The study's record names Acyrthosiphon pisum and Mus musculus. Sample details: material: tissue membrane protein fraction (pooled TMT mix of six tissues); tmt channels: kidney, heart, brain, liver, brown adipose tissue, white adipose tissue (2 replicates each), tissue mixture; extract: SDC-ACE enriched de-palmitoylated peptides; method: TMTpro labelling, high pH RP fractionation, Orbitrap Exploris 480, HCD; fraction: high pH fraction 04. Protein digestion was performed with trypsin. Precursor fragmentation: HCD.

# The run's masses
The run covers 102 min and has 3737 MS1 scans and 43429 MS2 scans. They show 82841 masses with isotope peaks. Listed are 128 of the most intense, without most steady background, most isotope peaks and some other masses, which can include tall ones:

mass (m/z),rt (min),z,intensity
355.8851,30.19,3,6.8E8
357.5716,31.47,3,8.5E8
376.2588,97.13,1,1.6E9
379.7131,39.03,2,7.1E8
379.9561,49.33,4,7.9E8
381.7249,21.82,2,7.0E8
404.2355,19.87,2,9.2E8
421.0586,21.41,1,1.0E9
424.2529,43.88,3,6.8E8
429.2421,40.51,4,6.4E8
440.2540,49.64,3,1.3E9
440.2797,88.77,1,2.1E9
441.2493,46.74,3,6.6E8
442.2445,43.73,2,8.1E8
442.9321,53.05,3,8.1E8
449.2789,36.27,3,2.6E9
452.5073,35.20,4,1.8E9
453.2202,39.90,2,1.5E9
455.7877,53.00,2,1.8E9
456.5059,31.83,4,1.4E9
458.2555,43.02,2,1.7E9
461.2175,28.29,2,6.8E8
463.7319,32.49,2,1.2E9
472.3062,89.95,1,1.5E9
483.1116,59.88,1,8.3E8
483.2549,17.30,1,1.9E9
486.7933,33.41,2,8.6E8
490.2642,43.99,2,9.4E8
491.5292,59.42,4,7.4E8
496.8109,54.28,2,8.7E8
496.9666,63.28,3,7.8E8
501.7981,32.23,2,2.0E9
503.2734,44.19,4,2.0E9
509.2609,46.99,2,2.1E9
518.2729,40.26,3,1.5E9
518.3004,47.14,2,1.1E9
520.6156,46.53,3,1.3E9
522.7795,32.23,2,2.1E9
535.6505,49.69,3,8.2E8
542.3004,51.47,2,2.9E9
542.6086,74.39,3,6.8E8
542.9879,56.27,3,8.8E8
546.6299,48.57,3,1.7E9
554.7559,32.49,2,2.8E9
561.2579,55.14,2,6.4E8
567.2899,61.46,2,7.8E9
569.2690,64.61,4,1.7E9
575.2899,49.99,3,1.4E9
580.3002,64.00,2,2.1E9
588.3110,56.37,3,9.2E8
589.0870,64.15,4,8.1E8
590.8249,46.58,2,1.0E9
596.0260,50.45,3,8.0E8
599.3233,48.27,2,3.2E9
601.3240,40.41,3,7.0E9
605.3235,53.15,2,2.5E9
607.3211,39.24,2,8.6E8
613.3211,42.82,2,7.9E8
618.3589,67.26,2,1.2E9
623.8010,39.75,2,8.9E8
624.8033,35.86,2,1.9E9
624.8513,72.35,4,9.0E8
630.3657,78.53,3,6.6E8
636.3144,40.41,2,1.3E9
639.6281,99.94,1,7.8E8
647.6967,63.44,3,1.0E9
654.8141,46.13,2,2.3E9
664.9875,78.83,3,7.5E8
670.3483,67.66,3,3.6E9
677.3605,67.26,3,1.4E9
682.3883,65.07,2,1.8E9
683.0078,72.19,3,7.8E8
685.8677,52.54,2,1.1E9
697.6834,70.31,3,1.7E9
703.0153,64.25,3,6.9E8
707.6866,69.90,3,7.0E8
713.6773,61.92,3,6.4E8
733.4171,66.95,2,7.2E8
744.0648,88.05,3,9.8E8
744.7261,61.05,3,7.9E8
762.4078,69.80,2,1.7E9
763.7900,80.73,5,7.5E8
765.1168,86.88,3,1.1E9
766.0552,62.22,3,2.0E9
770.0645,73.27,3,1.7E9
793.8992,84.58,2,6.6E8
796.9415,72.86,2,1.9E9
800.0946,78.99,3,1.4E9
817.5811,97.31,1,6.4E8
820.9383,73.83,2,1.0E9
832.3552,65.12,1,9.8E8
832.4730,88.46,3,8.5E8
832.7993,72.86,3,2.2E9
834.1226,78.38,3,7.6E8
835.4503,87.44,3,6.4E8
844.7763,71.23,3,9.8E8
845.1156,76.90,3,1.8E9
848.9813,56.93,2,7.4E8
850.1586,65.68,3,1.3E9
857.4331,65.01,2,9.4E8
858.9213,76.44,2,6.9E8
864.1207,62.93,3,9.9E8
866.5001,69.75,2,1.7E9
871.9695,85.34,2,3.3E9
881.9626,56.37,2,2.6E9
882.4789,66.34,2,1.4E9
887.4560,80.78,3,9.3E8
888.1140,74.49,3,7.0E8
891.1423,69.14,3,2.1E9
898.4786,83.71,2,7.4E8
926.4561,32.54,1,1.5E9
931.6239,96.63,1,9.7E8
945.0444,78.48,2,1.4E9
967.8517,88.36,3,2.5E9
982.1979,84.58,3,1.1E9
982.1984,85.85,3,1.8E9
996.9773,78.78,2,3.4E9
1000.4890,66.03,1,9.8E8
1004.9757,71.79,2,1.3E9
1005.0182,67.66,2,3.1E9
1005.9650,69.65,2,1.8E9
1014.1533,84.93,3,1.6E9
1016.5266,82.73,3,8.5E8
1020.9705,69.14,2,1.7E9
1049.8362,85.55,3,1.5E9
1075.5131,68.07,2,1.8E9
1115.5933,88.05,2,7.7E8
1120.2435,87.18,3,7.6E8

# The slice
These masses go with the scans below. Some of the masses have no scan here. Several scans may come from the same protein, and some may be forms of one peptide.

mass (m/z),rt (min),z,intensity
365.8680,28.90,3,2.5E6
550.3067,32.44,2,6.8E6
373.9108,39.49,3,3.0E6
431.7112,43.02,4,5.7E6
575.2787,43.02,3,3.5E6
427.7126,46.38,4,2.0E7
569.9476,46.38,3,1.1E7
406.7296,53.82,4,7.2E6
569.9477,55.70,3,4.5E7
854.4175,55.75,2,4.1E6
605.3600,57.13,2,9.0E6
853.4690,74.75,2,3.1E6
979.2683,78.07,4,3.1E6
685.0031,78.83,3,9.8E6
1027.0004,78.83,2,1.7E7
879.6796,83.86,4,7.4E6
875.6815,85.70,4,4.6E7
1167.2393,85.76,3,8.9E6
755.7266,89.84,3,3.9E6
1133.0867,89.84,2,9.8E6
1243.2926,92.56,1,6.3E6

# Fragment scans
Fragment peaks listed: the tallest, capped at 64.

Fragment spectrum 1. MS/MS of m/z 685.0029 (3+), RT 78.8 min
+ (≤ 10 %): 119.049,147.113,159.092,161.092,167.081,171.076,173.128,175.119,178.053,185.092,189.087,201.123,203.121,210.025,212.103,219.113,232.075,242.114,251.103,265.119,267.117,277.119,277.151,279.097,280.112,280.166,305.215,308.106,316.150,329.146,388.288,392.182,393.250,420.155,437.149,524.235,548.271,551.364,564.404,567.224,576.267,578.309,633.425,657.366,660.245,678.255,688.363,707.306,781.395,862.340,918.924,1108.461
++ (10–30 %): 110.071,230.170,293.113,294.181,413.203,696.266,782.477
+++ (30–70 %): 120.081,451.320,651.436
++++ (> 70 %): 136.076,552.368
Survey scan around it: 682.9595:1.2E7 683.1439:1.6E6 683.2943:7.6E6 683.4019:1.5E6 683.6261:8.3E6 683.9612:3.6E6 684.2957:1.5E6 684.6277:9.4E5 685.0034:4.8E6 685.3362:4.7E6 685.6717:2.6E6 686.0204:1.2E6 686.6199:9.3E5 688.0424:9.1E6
Candidate: TSAC(cam)FEPSLDYMVTK(tmtpro)
Probability: 99%
Source protein: Carbamoyl-phosphate synthase [ammonia], mitochondrial (Cps1, Q8C196)
Ion assignments: 120.081 = imm. F; 136.076 = imm. Y; 161.092 = a(2); 167.081 = int PS-H2O; 171.076 = b(2)-H2O; 173.128 = int SL-CO; 185.092 = int PS; 189.087 = b(2); 201.123 = int SL; 232.075 = int AC(cam); 242.114 = b(3)-H2O; 251.103 = int DY-CO; 277.119 = int FE; 279.097 = int DY; 280.112 = int C(cam)F-CO; 305.215 = cleaved tag; 308.106 = int C(cam)F; 316.150 = int SLD; 392.182 = int LDY; 413.203 = int PSLD; 420.155 = b(4); 437.149 = int C(cam)FE; 451.320 = y(1); 552.368 = y(2); 567.224 = b(5); 576.267 = int PSLDY; 633.425 = y(3)-H2O; 651.436 = y(3); 678.255 = b(6)-H2O; 696.266 = b(6); 707.306 = int PSLDYM; 782.477 = y(4); 862.340 = b(8)-H2O; 1108.461 = b(10)

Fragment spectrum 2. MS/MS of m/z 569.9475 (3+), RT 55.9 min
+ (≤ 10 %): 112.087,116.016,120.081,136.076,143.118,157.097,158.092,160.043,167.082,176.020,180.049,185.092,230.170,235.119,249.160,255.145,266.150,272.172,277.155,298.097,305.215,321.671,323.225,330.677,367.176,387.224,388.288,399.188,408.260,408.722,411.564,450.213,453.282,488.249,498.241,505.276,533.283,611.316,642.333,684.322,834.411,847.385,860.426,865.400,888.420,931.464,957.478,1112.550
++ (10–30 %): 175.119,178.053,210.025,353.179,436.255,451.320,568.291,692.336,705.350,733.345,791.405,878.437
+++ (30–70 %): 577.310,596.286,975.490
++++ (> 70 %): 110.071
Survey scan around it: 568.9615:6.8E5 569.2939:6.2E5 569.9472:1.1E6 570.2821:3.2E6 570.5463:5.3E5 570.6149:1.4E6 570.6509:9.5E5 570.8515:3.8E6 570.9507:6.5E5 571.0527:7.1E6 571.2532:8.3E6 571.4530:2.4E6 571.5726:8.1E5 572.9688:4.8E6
Candidate: (tmtpro)-MC(cam)HPSVDGFTPR
Probability: 99%
Source protein: Carbamoyl-phosphate synthase [ammonia], mitochondrial (Cps1, Q8C196)
Ion assignments: 110.071 = imm. H; 112.087 = imm. R-NH3; 120.081 = imm. F; 157.097 = int PS-CO; 158.092 = y(1)-NH3; 167.082 = int PS-H2O; 175.119 = y(1); 185.092 = int PS; 235.119 = int HP; 255.145 = y(2)-NH3; 272.172 = y(2); 298.097 = int C(cam)H; 305.215 = cleaved tag; 367.176 = b(3)++; 399.188 = int PSVD; 408.260 = a(1); 436.255 = b(1); 450.213 = b(5)-H2O++; 488.249 = y(9)++; 568.291 = a(2); 577.310 = y(5); 596.286 = b(2); 692.336 = y(6); 705.350 = a(3); 733.345 = b(3); 791.405 = y(7); 860.426 = y(8)-H2O; 878.437 = y(8); 957.478 = y(9)-H2O; 975.490 = y(9); 1112.550 = y(10)

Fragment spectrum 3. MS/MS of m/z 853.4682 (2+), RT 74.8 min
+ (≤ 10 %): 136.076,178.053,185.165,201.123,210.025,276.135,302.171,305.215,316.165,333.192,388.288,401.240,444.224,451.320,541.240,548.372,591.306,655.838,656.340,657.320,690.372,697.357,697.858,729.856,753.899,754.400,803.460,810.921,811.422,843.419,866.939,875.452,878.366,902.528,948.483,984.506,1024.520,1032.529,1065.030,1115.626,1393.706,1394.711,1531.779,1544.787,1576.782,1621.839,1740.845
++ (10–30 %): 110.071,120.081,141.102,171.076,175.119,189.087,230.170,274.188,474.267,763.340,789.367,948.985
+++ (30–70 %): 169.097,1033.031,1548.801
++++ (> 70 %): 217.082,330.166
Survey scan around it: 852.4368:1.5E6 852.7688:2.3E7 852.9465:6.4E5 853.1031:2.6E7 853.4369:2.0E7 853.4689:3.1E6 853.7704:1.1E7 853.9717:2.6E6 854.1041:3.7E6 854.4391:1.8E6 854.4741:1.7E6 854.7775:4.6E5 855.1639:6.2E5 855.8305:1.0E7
Candidate: (tmtpro)-GNDVLVIEC(cam)NLR
Probability: 90%
Source protein: Carbamoyl-phosphate synthase [ammonia], mitochondrial (Cps1, Q8C196)
Ion assignments: 175.119 = y(1); 305.215 = cleaved tag; 591.306 = b(3); 690.372 = b(4); 803.460 = b(5); 902.528 = b(6); 1115.626 = y(9)

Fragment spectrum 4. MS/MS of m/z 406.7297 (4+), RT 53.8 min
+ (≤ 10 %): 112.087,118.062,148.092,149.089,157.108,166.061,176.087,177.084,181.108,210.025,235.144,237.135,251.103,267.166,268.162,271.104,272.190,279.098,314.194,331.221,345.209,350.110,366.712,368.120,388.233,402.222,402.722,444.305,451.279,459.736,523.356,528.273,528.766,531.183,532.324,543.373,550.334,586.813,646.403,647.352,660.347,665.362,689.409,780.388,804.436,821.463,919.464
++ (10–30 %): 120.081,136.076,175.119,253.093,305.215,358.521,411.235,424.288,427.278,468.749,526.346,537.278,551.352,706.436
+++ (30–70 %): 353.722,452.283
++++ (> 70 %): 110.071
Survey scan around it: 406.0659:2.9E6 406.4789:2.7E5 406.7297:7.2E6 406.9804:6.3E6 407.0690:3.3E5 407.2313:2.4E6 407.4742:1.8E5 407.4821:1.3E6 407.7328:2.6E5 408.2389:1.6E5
Candidate: (tmtpro)-FVHDN(deam)YVIRR
Probability: 99%
Source protein: Carbamoyl-phosphate synthase [ammonia], mitochondrial (Cps1, Q8C196)
Ion assignments: 110.071 = imm. H; 112.087 = imm. R-NH3; 120.081 = imm. F; 136.076 = imm. Y; 157.108 = y(1)-H2O; 175.119 = y(1); 237.135 = int VH; 251.103 = int N(deam)Y-CO; 253.093 = int HD; 272.190 = y(4)++; 279.098 = int N(deam)Y; 305.215 = cleaved tag; 314.194 = y(2)-NH3; 331.221 = y(2); 345.209 = y(5)-NH3++; 353.722 = y(5)++; 358.521 = y(8)+++; 368.120 = int HDN(deam); 402.222 = b(4)++; 402.722 = y(6)-NH3++; 411.235 = y(6)++; 424.288 = a(1); 427.278 = y(3)-NH3; 444.305 = y(3); 452.283 = b(1); 459.736 = b(5)++; 468.749 = y(7)++; 523.356 = a(2); 526.346 = y(4)-NH3; 528.273 = y(8)-H2O++; 528.766 = y(8)-NH3++; 531.183 = int HDN(deam)Y; 532.324 = int YVIR; 537.278 = y(8)++; 543.373 = y(4); 551.352 = b(2); 586.813 = y(9)++; 689.409 = y(5)-NH3; 706.436 = y(5); 804.436 = y(6)-NH3; 821.463 = y(6); 919.464 = y(7)-NH3

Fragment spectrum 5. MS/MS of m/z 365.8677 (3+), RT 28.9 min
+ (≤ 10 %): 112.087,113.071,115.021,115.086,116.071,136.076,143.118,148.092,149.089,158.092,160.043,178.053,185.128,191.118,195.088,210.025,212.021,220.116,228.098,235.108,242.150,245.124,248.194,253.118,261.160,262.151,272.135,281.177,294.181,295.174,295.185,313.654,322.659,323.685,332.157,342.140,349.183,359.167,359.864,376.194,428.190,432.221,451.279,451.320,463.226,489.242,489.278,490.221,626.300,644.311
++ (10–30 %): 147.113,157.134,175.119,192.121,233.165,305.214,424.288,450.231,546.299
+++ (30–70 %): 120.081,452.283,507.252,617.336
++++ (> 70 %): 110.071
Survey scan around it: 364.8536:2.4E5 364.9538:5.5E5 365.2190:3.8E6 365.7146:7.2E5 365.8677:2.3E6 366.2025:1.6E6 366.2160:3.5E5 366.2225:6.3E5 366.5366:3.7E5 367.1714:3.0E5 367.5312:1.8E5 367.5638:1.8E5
Candidate: (tmtpro)-FHGTSSR
Probability: 99%
Source protein: Carbamoyl-phosphate synthase [ammonia], mitochondrial (Cps1, Q8C196)
Ion assignments: 110.071 = imm. H; 112.087 = imm. R-NH3; 120.081 = imm. F; 158.092 = y(1)-NH3; 175.119 = y(1); 195.088 = int HG; 245.124 = y(2)-NH3; 262.151 = y(2); 295.174 = b(2)++; 305.214 = cleaved tag; 313.654 = y(6)-H2O++; 322.659 = y(6)++; 323.685 = b(3)++; 332.157 = y(3)-NH3; 349.183 = y(3); 359.864 = prec-H2O+++; 424.288 = a(1); 432.221 = y(4)-H2O; 450.231 = y(4); 452.283 = b(1); 489.242 = y(5)-H2O; 490.221 = y(5)-NH3; 507.252 = y(5); 626.300 = y(6)-H2O; 644.311 = y(6)

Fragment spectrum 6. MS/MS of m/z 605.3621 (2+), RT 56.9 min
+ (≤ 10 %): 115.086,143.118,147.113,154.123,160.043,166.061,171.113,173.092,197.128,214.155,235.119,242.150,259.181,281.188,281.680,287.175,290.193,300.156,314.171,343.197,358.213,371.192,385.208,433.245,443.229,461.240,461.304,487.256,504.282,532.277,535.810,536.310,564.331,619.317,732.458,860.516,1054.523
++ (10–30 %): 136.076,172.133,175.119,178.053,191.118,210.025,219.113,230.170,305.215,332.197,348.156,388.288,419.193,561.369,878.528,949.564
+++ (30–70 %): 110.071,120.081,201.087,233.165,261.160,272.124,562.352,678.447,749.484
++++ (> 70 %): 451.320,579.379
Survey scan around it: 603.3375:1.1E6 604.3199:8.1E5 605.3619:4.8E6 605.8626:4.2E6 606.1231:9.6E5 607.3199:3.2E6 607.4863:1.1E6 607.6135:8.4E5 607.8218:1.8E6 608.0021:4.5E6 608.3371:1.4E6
Candidate: LFAEAVQK(tmtpro)
Probability: 99%
Source protein: Carbamoyl-phosphate synthase [ammonia], mitochondrial (Cps1, Q8C196)
Ion assignments: 120.081 = imm. F; 143.118 = int AV-CO; 171.113 = int AV; 173.092 = int AE-CO; 191.118 = int FA-CO; 201.087 = int AE; 219.113 = int FA; 233.165 = a(2); 261.160 = b(2); 272.124 = int AEA; 300.156 = int EAV; 305.215 = cleaved tag; 332.197 = b(3); 348.156 = int FAE; 371.192 = int AEAV; 419.193 = int FAEA; 433.245 = a(4); 443.229 = b(4)-H2O; 451.320 = y(1); 461.240 = b(4); 504.282 = a(5); 532.277 = b(5); 561.369 = y(2)-H2O; 562.352 = y(2)-NH3; 579.379 = y(2); 678.447 = y(3); 732.458 = y(4)-NH3; 749.484 = y(4); 860.516 = y(5)-H2O; 878.528 = y(5); 949.564 = y(6)

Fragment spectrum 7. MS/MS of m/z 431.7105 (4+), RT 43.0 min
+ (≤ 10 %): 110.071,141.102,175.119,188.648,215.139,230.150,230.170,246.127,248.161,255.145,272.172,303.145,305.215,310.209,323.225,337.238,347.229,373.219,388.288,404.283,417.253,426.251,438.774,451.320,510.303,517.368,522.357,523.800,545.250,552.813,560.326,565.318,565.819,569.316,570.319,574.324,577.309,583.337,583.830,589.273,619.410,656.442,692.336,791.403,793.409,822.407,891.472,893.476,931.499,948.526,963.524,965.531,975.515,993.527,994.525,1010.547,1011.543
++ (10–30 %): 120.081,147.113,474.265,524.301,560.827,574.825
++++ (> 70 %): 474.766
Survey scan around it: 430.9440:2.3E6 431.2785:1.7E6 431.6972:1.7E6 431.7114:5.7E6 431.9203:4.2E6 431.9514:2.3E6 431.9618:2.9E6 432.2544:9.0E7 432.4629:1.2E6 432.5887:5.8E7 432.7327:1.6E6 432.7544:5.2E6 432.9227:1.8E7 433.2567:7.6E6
Relative to scan 2, this peptide measures about 15.99 Da heavier. Recurring here: that scan's y(1), y(2), y(5), y(6) and y(7).
Candidate: (tmtpro)-M(ox)C(cam)HPSVDGFTPR
Probability: 90%
Source protein: Carbamoyl-phosphate synthase [ammonia], mitochondrial (Cps1, Q8C196)
Ion assignments: 110.071 = imm. H; 120.081 = imm. F; 175.119 = y(1); 255.145 = y(2)-NH3; 272.172 = y(2); 305.215 = cleaved tag; 373.219 = y(3); 577.309 = y(5); 692.336 = y(6); 791.403 = y(7)

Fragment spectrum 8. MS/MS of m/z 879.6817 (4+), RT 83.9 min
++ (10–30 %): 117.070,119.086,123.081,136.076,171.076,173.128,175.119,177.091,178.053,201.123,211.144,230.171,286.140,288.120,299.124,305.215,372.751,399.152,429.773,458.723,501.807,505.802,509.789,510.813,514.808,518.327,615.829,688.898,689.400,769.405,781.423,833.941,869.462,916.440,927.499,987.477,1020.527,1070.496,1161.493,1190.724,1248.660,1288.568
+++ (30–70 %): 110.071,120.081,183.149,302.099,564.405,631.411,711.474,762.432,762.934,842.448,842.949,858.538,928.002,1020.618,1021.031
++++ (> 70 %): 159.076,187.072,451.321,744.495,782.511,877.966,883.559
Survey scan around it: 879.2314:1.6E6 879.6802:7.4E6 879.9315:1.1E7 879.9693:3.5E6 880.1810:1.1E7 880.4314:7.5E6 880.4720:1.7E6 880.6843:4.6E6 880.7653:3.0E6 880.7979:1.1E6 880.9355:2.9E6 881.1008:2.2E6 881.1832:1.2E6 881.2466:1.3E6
Candidate: DADPILRC(cam)EM(ox)ASTGEVAC(cam)FGEGIHTAFLK(tmtpro)
Probability: 99%
Source protein: Carbamoyl-phosphate synthase [ammonia], mitochondrial (Cps1, Q8C196)
Ion assignments: 110.071 = imm. H; 120.081 = imm. F; 159.076 = a(2); 183.149 = int PI-CO; 187.072 = b(2); 211.144 = int PI; 286.140 = int GEV; 288.120 = int TGE; 302.099 = b(3); 305.215 = cleaved tag; 399.152 = b(4); 451.321 = y(1); 501.807 = y(6)-H2O++; 510.813 = y(6)++; 564.405 = y(2); 688.898 = y(10)++; 689.400 = y(10)++ M+1; 711.474 = y(3); 762.432 = y(11)++; 762.934 = y(11)++ M+1; 769.405 = int PILRC(cam)E; 781.423 = b(7); 782.511 = y(4); 833.941 = y(12)-NH3++; 842.448 = y(12)++; 842.949 = y(12)++ M+1; 877.966 = y(13)++; 883.559 = y(5); 927.499 = y(14)++; 928.002 = y(14)++ M+1; 1020.527 = y(16)++; 1020.618 = y(6); 1021.031 = y(16)++ M+1; 1070.496 = b(9); 1190.724 = y(8); 1288.568 = b(11)

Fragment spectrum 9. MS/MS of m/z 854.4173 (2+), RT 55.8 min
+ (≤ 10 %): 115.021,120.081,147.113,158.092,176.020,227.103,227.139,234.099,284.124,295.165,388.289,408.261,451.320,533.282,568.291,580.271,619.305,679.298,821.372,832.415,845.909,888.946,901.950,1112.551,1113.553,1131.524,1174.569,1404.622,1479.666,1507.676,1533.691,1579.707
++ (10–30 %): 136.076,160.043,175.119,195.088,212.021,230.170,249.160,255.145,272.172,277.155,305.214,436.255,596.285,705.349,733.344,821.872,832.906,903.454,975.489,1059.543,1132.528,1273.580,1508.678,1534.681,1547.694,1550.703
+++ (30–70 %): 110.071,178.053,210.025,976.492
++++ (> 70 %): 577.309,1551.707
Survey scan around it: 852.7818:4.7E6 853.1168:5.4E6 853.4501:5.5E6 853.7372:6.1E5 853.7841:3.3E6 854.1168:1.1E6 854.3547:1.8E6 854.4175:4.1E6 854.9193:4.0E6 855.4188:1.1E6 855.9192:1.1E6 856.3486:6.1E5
Same neutral mass as scan 2, at another charge and at about the same time. The peaks in common include that scan's b(1), b(2), b(3), y(1), y(2), y(5), y(9) and y(10).
Candidate: (tmtpro)-MC(cam)HPSVDGFTPR
Probability: 99%
Source protein: Carbamoyl-phosphate synthase [ammonia], mitochondrial (Cps1, Q8C196)
Ion assignments: 110.071 = imm. H; 120.081 = imm. F; 158.092 = y(1)-NH3; 175.119 = y(1); 255.145 = y(2)-NH3; 272.172 = y(2); 305.214 = cleaved tag; 408.261 = a(1); 436.255 = b(1); 568.291 = a(2); 577.309 = y(5); 596.285 = b(2); 705.349 = a(3); 733.344 = b(3); 845.909 = prec-NH3++; 975.489 = y(9); 1112.551 = y(10); 1131.524 = b(7)

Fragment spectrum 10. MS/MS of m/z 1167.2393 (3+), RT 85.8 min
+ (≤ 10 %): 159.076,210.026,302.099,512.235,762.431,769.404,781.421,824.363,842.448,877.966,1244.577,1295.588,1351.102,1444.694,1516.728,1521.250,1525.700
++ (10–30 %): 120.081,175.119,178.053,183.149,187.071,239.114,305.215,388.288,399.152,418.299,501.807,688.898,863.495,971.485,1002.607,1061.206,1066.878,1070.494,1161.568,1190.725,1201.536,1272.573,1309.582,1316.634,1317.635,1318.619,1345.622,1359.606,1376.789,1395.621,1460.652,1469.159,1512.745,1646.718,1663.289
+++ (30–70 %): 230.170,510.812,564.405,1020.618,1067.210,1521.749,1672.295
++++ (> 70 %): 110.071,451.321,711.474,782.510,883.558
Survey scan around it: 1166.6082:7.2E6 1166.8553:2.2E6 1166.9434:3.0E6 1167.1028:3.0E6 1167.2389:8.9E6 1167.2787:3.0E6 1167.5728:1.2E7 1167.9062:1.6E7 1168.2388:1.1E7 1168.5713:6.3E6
Compared with scan 8, this peptide measures about 16.00 Da lighter. Recurring here: scan 8's y(5), y(6), y(6)++, y(8), y(10)++, y(11)++, y(12)++ and y(13)++. Shifted by that mass: scan 8's b(11) to 1272.573.
Candidate: DADPILRC(cam)EMASTGEVAC(cam)FGEGIHTAFLK(tmtpro)
Probability: 99%
Source protein: Carbamoyl-phosphate synthase [ammonia], mitochondrial (Cps1, Q8C196)
Ion assignments: 110.071 = imm. H; 120.081 = imm. F; 159.076 = a(2); 187.071 = b(2); 239.114 = int HT; 302.099 = b(3); 305.215 = cleaved tag; 399.152 = b(4); 451.321 = y(1); 501.807 = y(6)-H2O++; 510.812 = y(6)++; 512.235 = b(5); 564.405 = y(2); 688.898 = y(10)++; 711.474 = y(3); 762.431 = y(11)++; 769.404 = int PILRC(cam)E; 781.421 = b(7); 782.510 = y(4); 842.448 = y(12)++; 877.966 = y(13)++; 883.558 = y(5); 1002.607 = y(6)-H2O; 1020.618 = y(6); 1066.878 = y(26)+++; 1067.210 = y(26)+++ M+1; 1070.494 = b(9); 1161.568 = prec-NH3+++; 1190.725 = y(8); 1201.536 = b(10); 1244.577 = a(11); 1272.573 = b(11); 1351.102 = b(25)-NH3++; 1359.606 = b(12); 1376.789 = y(10); 1460.652 = b(13); 1646.718 = b(15)

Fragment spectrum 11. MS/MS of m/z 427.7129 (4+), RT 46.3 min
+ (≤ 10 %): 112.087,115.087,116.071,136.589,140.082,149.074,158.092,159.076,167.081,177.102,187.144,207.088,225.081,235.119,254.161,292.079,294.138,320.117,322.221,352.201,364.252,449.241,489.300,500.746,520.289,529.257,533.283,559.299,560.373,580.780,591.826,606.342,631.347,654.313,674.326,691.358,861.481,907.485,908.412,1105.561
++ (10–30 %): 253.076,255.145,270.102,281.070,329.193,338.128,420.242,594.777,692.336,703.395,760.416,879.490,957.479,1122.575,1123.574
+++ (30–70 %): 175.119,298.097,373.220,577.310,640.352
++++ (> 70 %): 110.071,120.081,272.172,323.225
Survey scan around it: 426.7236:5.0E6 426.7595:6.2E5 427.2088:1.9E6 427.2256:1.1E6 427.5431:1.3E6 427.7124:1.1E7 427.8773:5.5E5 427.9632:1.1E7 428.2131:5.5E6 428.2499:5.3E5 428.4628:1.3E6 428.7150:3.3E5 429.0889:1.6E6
The same neutral mass as scan 2, in a different charge state, but 10 min earlier. Shared peaks include scan 2's y(1), y(2), y(5) and y(6).
Candidate: (tmtpro)-MC(cam)HPSVDGFTPR
Probability: 99%
Source protein: Carbamoyl-phosphate synthase [ammonia], mitochondrial (Cps1, Q8C196)
Ion assignments: 110.071 = imm. H; 112.087 = imm. R-NH3; 120.081 = imm. F; 136.589 = y(2)++; 158.092 = y(1)-NH3; 175.119 = y(1); 235.119 = int HP; 254.161 = y(2)-H2O; 255.145 = y(2)-NH3; 270.102 = int C(cam)H-CO; 272.172 = y(2); 298.097 = int C(cam)H; 373.220 = y(3); 520.289 = y(4); 559.299 = y(5)-H2O; 577.310 = y(5); 594.777 = b(8)++; 674.326 = y(6)-H2O; 692.336 = y(6); 957.479 = y(9)-H2O

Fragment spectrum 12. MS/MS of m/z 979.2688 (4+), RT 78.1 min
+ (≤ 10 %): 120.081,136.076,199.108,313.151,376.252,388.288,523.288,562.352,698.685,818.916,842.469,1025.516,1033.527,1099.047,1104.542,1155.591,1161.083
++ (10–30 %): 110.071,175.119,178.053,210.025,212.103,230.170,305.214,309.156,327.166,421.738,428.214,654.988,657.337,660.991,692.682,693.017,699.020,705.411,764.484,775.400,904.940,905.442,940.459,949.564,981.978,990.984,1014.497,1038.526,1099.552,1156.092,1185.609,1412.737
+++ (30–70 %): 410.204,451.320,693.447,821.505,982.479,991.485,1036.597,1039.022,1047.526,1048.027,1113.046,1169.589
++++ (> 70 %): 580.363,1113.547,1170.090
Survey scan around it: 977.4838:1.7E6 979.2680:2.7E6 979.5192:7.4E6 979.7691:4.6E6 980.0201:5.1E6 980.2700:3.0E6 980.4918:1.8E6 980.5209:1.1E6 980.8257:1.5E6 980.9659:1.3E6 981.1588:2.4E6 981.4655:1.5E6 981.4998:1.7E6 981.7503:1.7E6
Candidate: (tmtpro)-AISEHVEDAGVHSGDATLMLPTQTISQGAIEK(tmtpro)
Probability: 99%
Source protein: Carbamoyl-phosphate synthase [ammonia], mitochondrial (Cps1, Q8C196)
Ion assignments: 110.071 = imm. H; 199.108 = int PT; 305.214 = cleaved tag; 309.156 = int PTQ-H2O; 327.166 = int PTQ; 376.252 = b(1); 421.738 = b(5)++; 428.214 = int PTQT; 451.320 = y(1); 562.352 = y(2)-H2O; 580.363 = y(2); 657.337 = b(10)++; 660.991 = b(17)+++; 693.447 = y(3); 698.685 = b(18)+++; 699.020 = b(18)+++ M+1; 705.411 = b(4); 764.484 = y(4); 775.400 = b(12)++; 818.916 = b(13)++; 821.505 = y(5); 842.469 = b(5); 904.940 = b(15)++; 905.442 = b(15)++ M+1; 940.459 = b(16)++; 949.564 = y(6); 981.978 = b(17)-H2O++; 982.479 = b(17)-H2O++ M+1; 990.984 = b(17)++; 991.485 = b(17)++ M+1; 1036.597 = y(7); 1038.526 = b(18)-H2O++; 1039.022 = b(18)-H2O++ M+1; 1047.526 = b(18)++; 1048.027 = b(18)++ M+1; 1113.046 = b(19)++; 1113.547 = b(19)++ M+1; 1169.589 = b(20)++; 1170.090 = b(20)++ M+1; 1185.609 = b(8); 1412.737 = b(11)

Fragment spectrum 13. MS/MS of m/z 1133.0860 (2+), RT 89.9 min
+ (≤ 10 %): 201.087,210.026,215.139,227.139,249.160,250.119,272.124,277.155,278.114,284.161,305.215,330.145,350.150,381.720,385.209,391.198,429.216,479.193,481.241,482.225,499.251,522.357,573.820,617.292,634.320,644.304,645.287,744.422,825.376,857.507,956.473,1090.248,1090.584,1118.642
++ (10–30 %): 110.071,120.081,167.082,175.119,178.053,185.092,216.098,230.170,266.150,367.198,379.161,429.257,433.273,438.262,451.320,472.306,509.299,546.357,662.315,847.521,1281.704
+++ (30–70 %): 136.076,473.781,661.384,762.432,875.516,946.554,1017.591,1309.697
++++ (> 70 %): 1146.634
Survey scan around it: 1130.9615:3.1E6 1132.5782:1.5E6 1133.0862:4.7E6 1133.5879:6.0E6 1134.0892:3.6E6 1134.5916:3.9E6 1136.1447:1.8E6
Candidate: (tmtpro)-QIDTLAAEYPSVTNYLY
Probability: 99%
Source protein: Carbamoyl-phosphate synthase [ammonia], mitochondrial (Cps1, Q8C196)
Ion assignments: 136.076 = imm. Y; 167.082 = int PS-H2O; 185.092 = int PS; 201.087 = int AE; 215.139 = int TL; 216.098 = int TN; 250.119 = int NY-CO; 266.150 = int PSV-H2O; 272.124 = int AAE; 277.155 = y(2)-H2O; 278.114 = int NY; 284.161 = int PSV; 305.215 = cleaved tag; 379.161 = int TNY; 385.209 = int LAAE; 391.198 = int NYL; 433.273 = b(1); 499.251 = int PSVTN; 546.357 = b(2); 661.384 = b(3); 662.315 = int PSVTNY; 744.422 = b(4)-H2O; 762.432 = b(4); 847.521 = a(5); 857.507 = b(5)-H2O; 875.516 = b(5); 946.554 = b(6); 956.473 = y(8); 1017.591 = b(7); 1118.642 = a(8); 1146.634 = b(8); 1281.704 = a(9); 1309.697 = b(9)

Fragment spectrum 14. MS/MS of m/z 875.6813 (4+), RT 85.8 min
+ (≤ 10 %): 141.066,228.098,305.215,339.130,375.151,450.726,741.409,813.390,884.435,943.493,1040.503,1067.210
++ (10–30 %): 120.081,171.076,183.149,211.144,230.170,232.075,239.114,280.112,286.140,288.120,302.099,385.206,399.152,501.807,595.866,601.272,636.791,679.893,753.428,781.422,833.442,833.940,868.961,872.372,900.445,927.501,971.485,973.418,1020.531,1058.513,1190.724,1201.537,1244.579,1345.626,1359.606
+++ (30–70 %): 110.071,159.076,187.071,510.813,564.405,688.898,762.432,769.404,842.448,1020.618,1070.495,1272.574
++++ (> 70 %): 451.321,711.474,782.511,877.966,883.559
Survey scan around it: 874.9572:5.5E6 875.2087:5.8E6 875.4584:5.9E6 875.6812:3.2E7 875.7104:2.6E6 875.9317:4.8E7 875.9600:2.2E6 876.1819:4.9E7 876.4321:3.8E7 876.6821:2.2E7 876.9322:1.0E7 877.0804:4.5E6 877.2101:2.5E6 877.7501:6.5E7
The same neutral mass as scan 10, in a different charge state and at about the same time. Shared peaks include scan 10's y(5), y(6), y(6)++, y(8), y(10)++, y(11)++, y(12)++ and y(13)++.
Candidate: DADPILRC(cam)EMASTGEVAC(cam)FGEGIHTAFLK(tmtpro)
Probability: 99%
Source protein: Carbamoyl-phosphate synthase [ammonia], mitochondrial (Cps1, Q8C196)
Ion assignments: 110.071 = imm. H; 120.081 = imm. F; 159.076 = a(2); 183.149 = int PI-CO; 187.071 = b(2); 211.144 = int PI; 232.075 = int AC(cam); 239.114 = int HT; 286.140 = int GEV; 288.120 = int TGE; 302.099 = b(3); 305.215 = cleaved tag; 375.151 = int STGE; 399.152 = b(4); 451.321 = y(1); 501.807 = y(6)-H2O++; 510.813 = y(6)++; 564.405 = y(2); 595.866 = y(8)++; 601.272 = b(10)++; 636.791 = b(11)++; 679.893 = y(10)-H2O++; 688.898 = y(10)++; 711.474 = y(3); 753.428 = y(11)-H2O++; 762.432 = y(11)++; 769.404 = int PILRC(cam)E; 781.422 = b(7); 782.511 = y(4); 833.442 = y(12)-H2O++; 833.940 = y(12)-NH3++; 842.448 = y(12)++; 868.961 = y(13)-H2O++; 877.966 = y(13)++; 883.559 = y(5); 927.501 = y(14)++; 1020.531 = y(16)++; 1020.618 = y(6); 1070.495 = b(9); 1190.724 = y(8); 1201.537 = b(10); 1244.579 = a(11); 1272.574 = b(11); 1359.606 = b(12)

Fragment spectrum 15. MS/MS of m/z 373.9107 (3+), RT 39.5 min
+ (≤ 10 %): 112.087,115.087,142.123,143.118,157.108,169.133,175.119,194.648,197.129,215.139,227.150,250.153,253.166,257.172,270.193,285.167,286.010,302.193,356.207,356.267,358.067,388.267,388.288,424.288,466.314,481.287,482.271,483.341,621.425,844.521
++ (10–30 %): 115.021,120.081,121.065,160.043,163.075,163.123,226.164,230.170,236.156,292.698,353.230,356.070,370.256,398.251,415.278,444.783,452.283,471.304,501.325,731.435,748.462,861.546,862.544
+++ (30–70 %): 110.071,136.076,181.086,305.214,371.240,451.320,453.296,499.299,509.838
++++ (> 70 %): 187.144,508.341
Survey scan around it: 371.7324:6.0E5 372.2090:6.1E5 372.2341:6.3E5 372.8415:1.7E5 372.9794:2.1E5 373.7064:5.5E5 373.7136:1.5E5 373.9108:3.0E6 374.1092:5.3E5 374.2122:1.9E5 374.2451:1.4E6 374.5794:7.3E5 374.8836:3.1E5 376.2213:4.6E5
Candidate: TLRQLGK(tmtpro)
Probability: 99%
Source protein: Carbamoyl-phosphate synthase [ammonia], mitochondrial (Cps1, Q8C196)
Ion assignments: 112.087 = imm. R-NH3; 187.144 = a(2); 197.129 = b(2)-H2O; 215.139 = b(2); 226.164 = y(1)++; 250.153 = b(4)++; 257.172 = int RQ-CO; 270.193 = int LR; 285.167 = int RQ; 305.214 = cleaved tag; 353.230 = b(3)-H2O; 371.240 = b(3); 398.251 = int LRQ; 444.783 = y(5)-NH3++; 451.320 = y(1); 453.296 = y(5)++; 471.304 = a(4); 481.287 = b(4)-H2O; 482.271 = b(4)-NH3; 499.299 = b(4); 501.325 = y(6)-NH3++; 508.341 = y(2); 509.838 = y(6)++; 621.425 = y(3)

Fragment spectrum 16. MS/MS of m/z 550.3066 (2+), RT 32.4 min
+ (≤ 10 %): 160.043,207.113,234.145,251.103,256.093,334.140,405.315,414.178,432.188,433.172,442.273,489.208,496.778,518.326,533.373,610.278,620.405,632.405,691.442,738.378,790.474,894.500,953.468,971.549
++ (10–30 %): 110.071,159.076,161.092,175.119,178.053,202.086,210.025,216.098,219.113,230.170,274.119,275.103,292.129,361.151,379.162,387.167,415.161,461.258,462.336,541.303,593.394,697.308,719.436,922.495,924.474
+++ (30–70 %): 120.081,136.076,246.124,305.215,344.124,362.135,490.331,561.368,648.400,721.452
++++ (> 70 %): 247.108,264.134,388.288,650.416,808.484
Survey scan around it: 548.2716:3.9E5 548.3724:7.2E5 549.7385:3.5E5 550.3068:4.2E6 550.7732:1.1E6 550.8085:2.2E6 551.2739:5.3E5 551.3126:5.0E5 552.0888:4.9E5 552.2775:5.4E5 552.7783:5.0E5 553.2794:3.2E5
Candidate: QYSAGK(tmtpro)AA
Probability: 99%
Source protein: Carbamoyl-phosphate synthase [ammonia], mitochondrial (Cps1, Q8C196)
Ion assignments: 136.076 = imm. Y; 159.076 = int SA; 161.092 = y(2); 216.098 = int SAG; 251.103 = int YS; 264.134 = a(2); 274.119 = b(2)-H2O; 275.103 = b(2)-NH3; 292.129 = b(2); 305.215 = cleaved tag; 361.151 = b(3)-H2O; 362.135 = b(3)-NH3; 379.162 = b(3); 432.188 = b(4)-H2O; 433.172 = b(4)-NH3; 461.258 = b(6)-H2O++; 462.336 = int GK(tmtpro)-CO; 489.208 = b(5)-H2O; 490.331 = int GK(tmtpro); 496.778 = b(7)-H2O++; 541.303 = prec-H2O++; 561.368 = int AGK(tmtpro); 593.394 = y(3); 632.405 = y(4)-H2O; 648.400 = int SAGK(tmtpro); 650.416 = y(4); 721.452 = y(5); 790.474 = y(6)-H2O; 808.484 = y(6); 922.495 = b(6)-NH3; 971.549 = y(7)

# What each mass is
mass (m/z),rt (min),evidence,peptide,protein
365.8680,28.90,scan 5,(tmtpro)-FHGTSSR,Cps1
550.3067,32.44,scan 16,QYSAGK(tmtpro)AA,Cps1
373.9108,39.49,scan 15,TLRQLGK(tmtpro),Cps1
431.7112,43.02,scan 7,(tmtpro)-M(ox)C(cam)HPSVDGFTPR,Cps1
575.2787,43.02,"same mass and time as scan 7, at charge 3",(tmtpro)-M(ox)C(cam)HPSVDGFTPR,Cps1
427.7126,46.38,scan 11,(tmtpro)-MC(cam)HPSVDGFTPR,Cps1
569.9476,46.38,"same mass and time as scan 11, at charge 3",(tmtpro)-MC(cam)HPSVDGFTPR,Cps1
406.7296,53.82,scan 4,(tmtpro)-FVHDN(deam)YVIRR,Cps1
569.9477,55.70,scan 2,(tmtpro)-MC(cam)HPSVDGFTPR,Cps1
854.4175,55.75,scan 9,(tmtpro)-MC(cam)HPSVDGFTPR,Cps1
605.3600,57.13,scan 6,LFAEAVQK(tmtpro),Cps1
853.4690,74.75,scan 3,(tmtpro)-GNDVLVIEC(cam)NLR,Cps1
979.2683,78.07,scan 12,(tmtpro)-AISEHVEDAGVHSGDATLMLPTQTISQGAIEK(tmtpro),Cps1
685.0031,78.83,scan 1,TSAC(cam)FEPSLDYMVTK(tmtpro),Cps1
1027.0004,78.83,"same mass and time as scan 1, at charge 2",TSAC(cam)FEPSLDYMVTK(tmtpro),Cps1
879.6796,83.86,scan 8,DADPILRC(cam)EM(ox)ASTGEVAC(cam)FGEGIHTAFLK(tmtpro),Cps1
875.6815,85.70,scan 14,DADPILRC(cam)EMASTGEVAC(cam)FGEGIHTAFLK(tmtpro),Cps1
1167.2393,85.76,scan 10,DADPILRC(cam)EMASTGEVAC(cam)FGEGIHTAFLK(tmtpro),Cps1
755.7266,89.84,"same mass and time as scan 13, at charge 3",(tmtpro)-QIDTLAAEYPSVTNYLY,Cps1
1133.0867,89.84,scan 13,(tmtpro)-QIDTLAAEYPSVTNYLY,Cps1
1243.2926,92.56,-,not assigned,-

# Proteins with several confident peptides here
- Scans 1, 2, 3, 4, 5, 6, 7, 8, 9, 10, 11, 12, 13, 14, 15 and 16: 11 peptides of Carbamoyl-phosphate synthase [ammonia], mitochondrial (Cps1, Q8C196). These scans cover residues 758-772, 781-787, 815-826, 943-959, 1002-1008, 1191-1222, 1248-1259, 1320-1348, 1445-1454, 1472-1479 and 1493-1500 of its 1500 residues.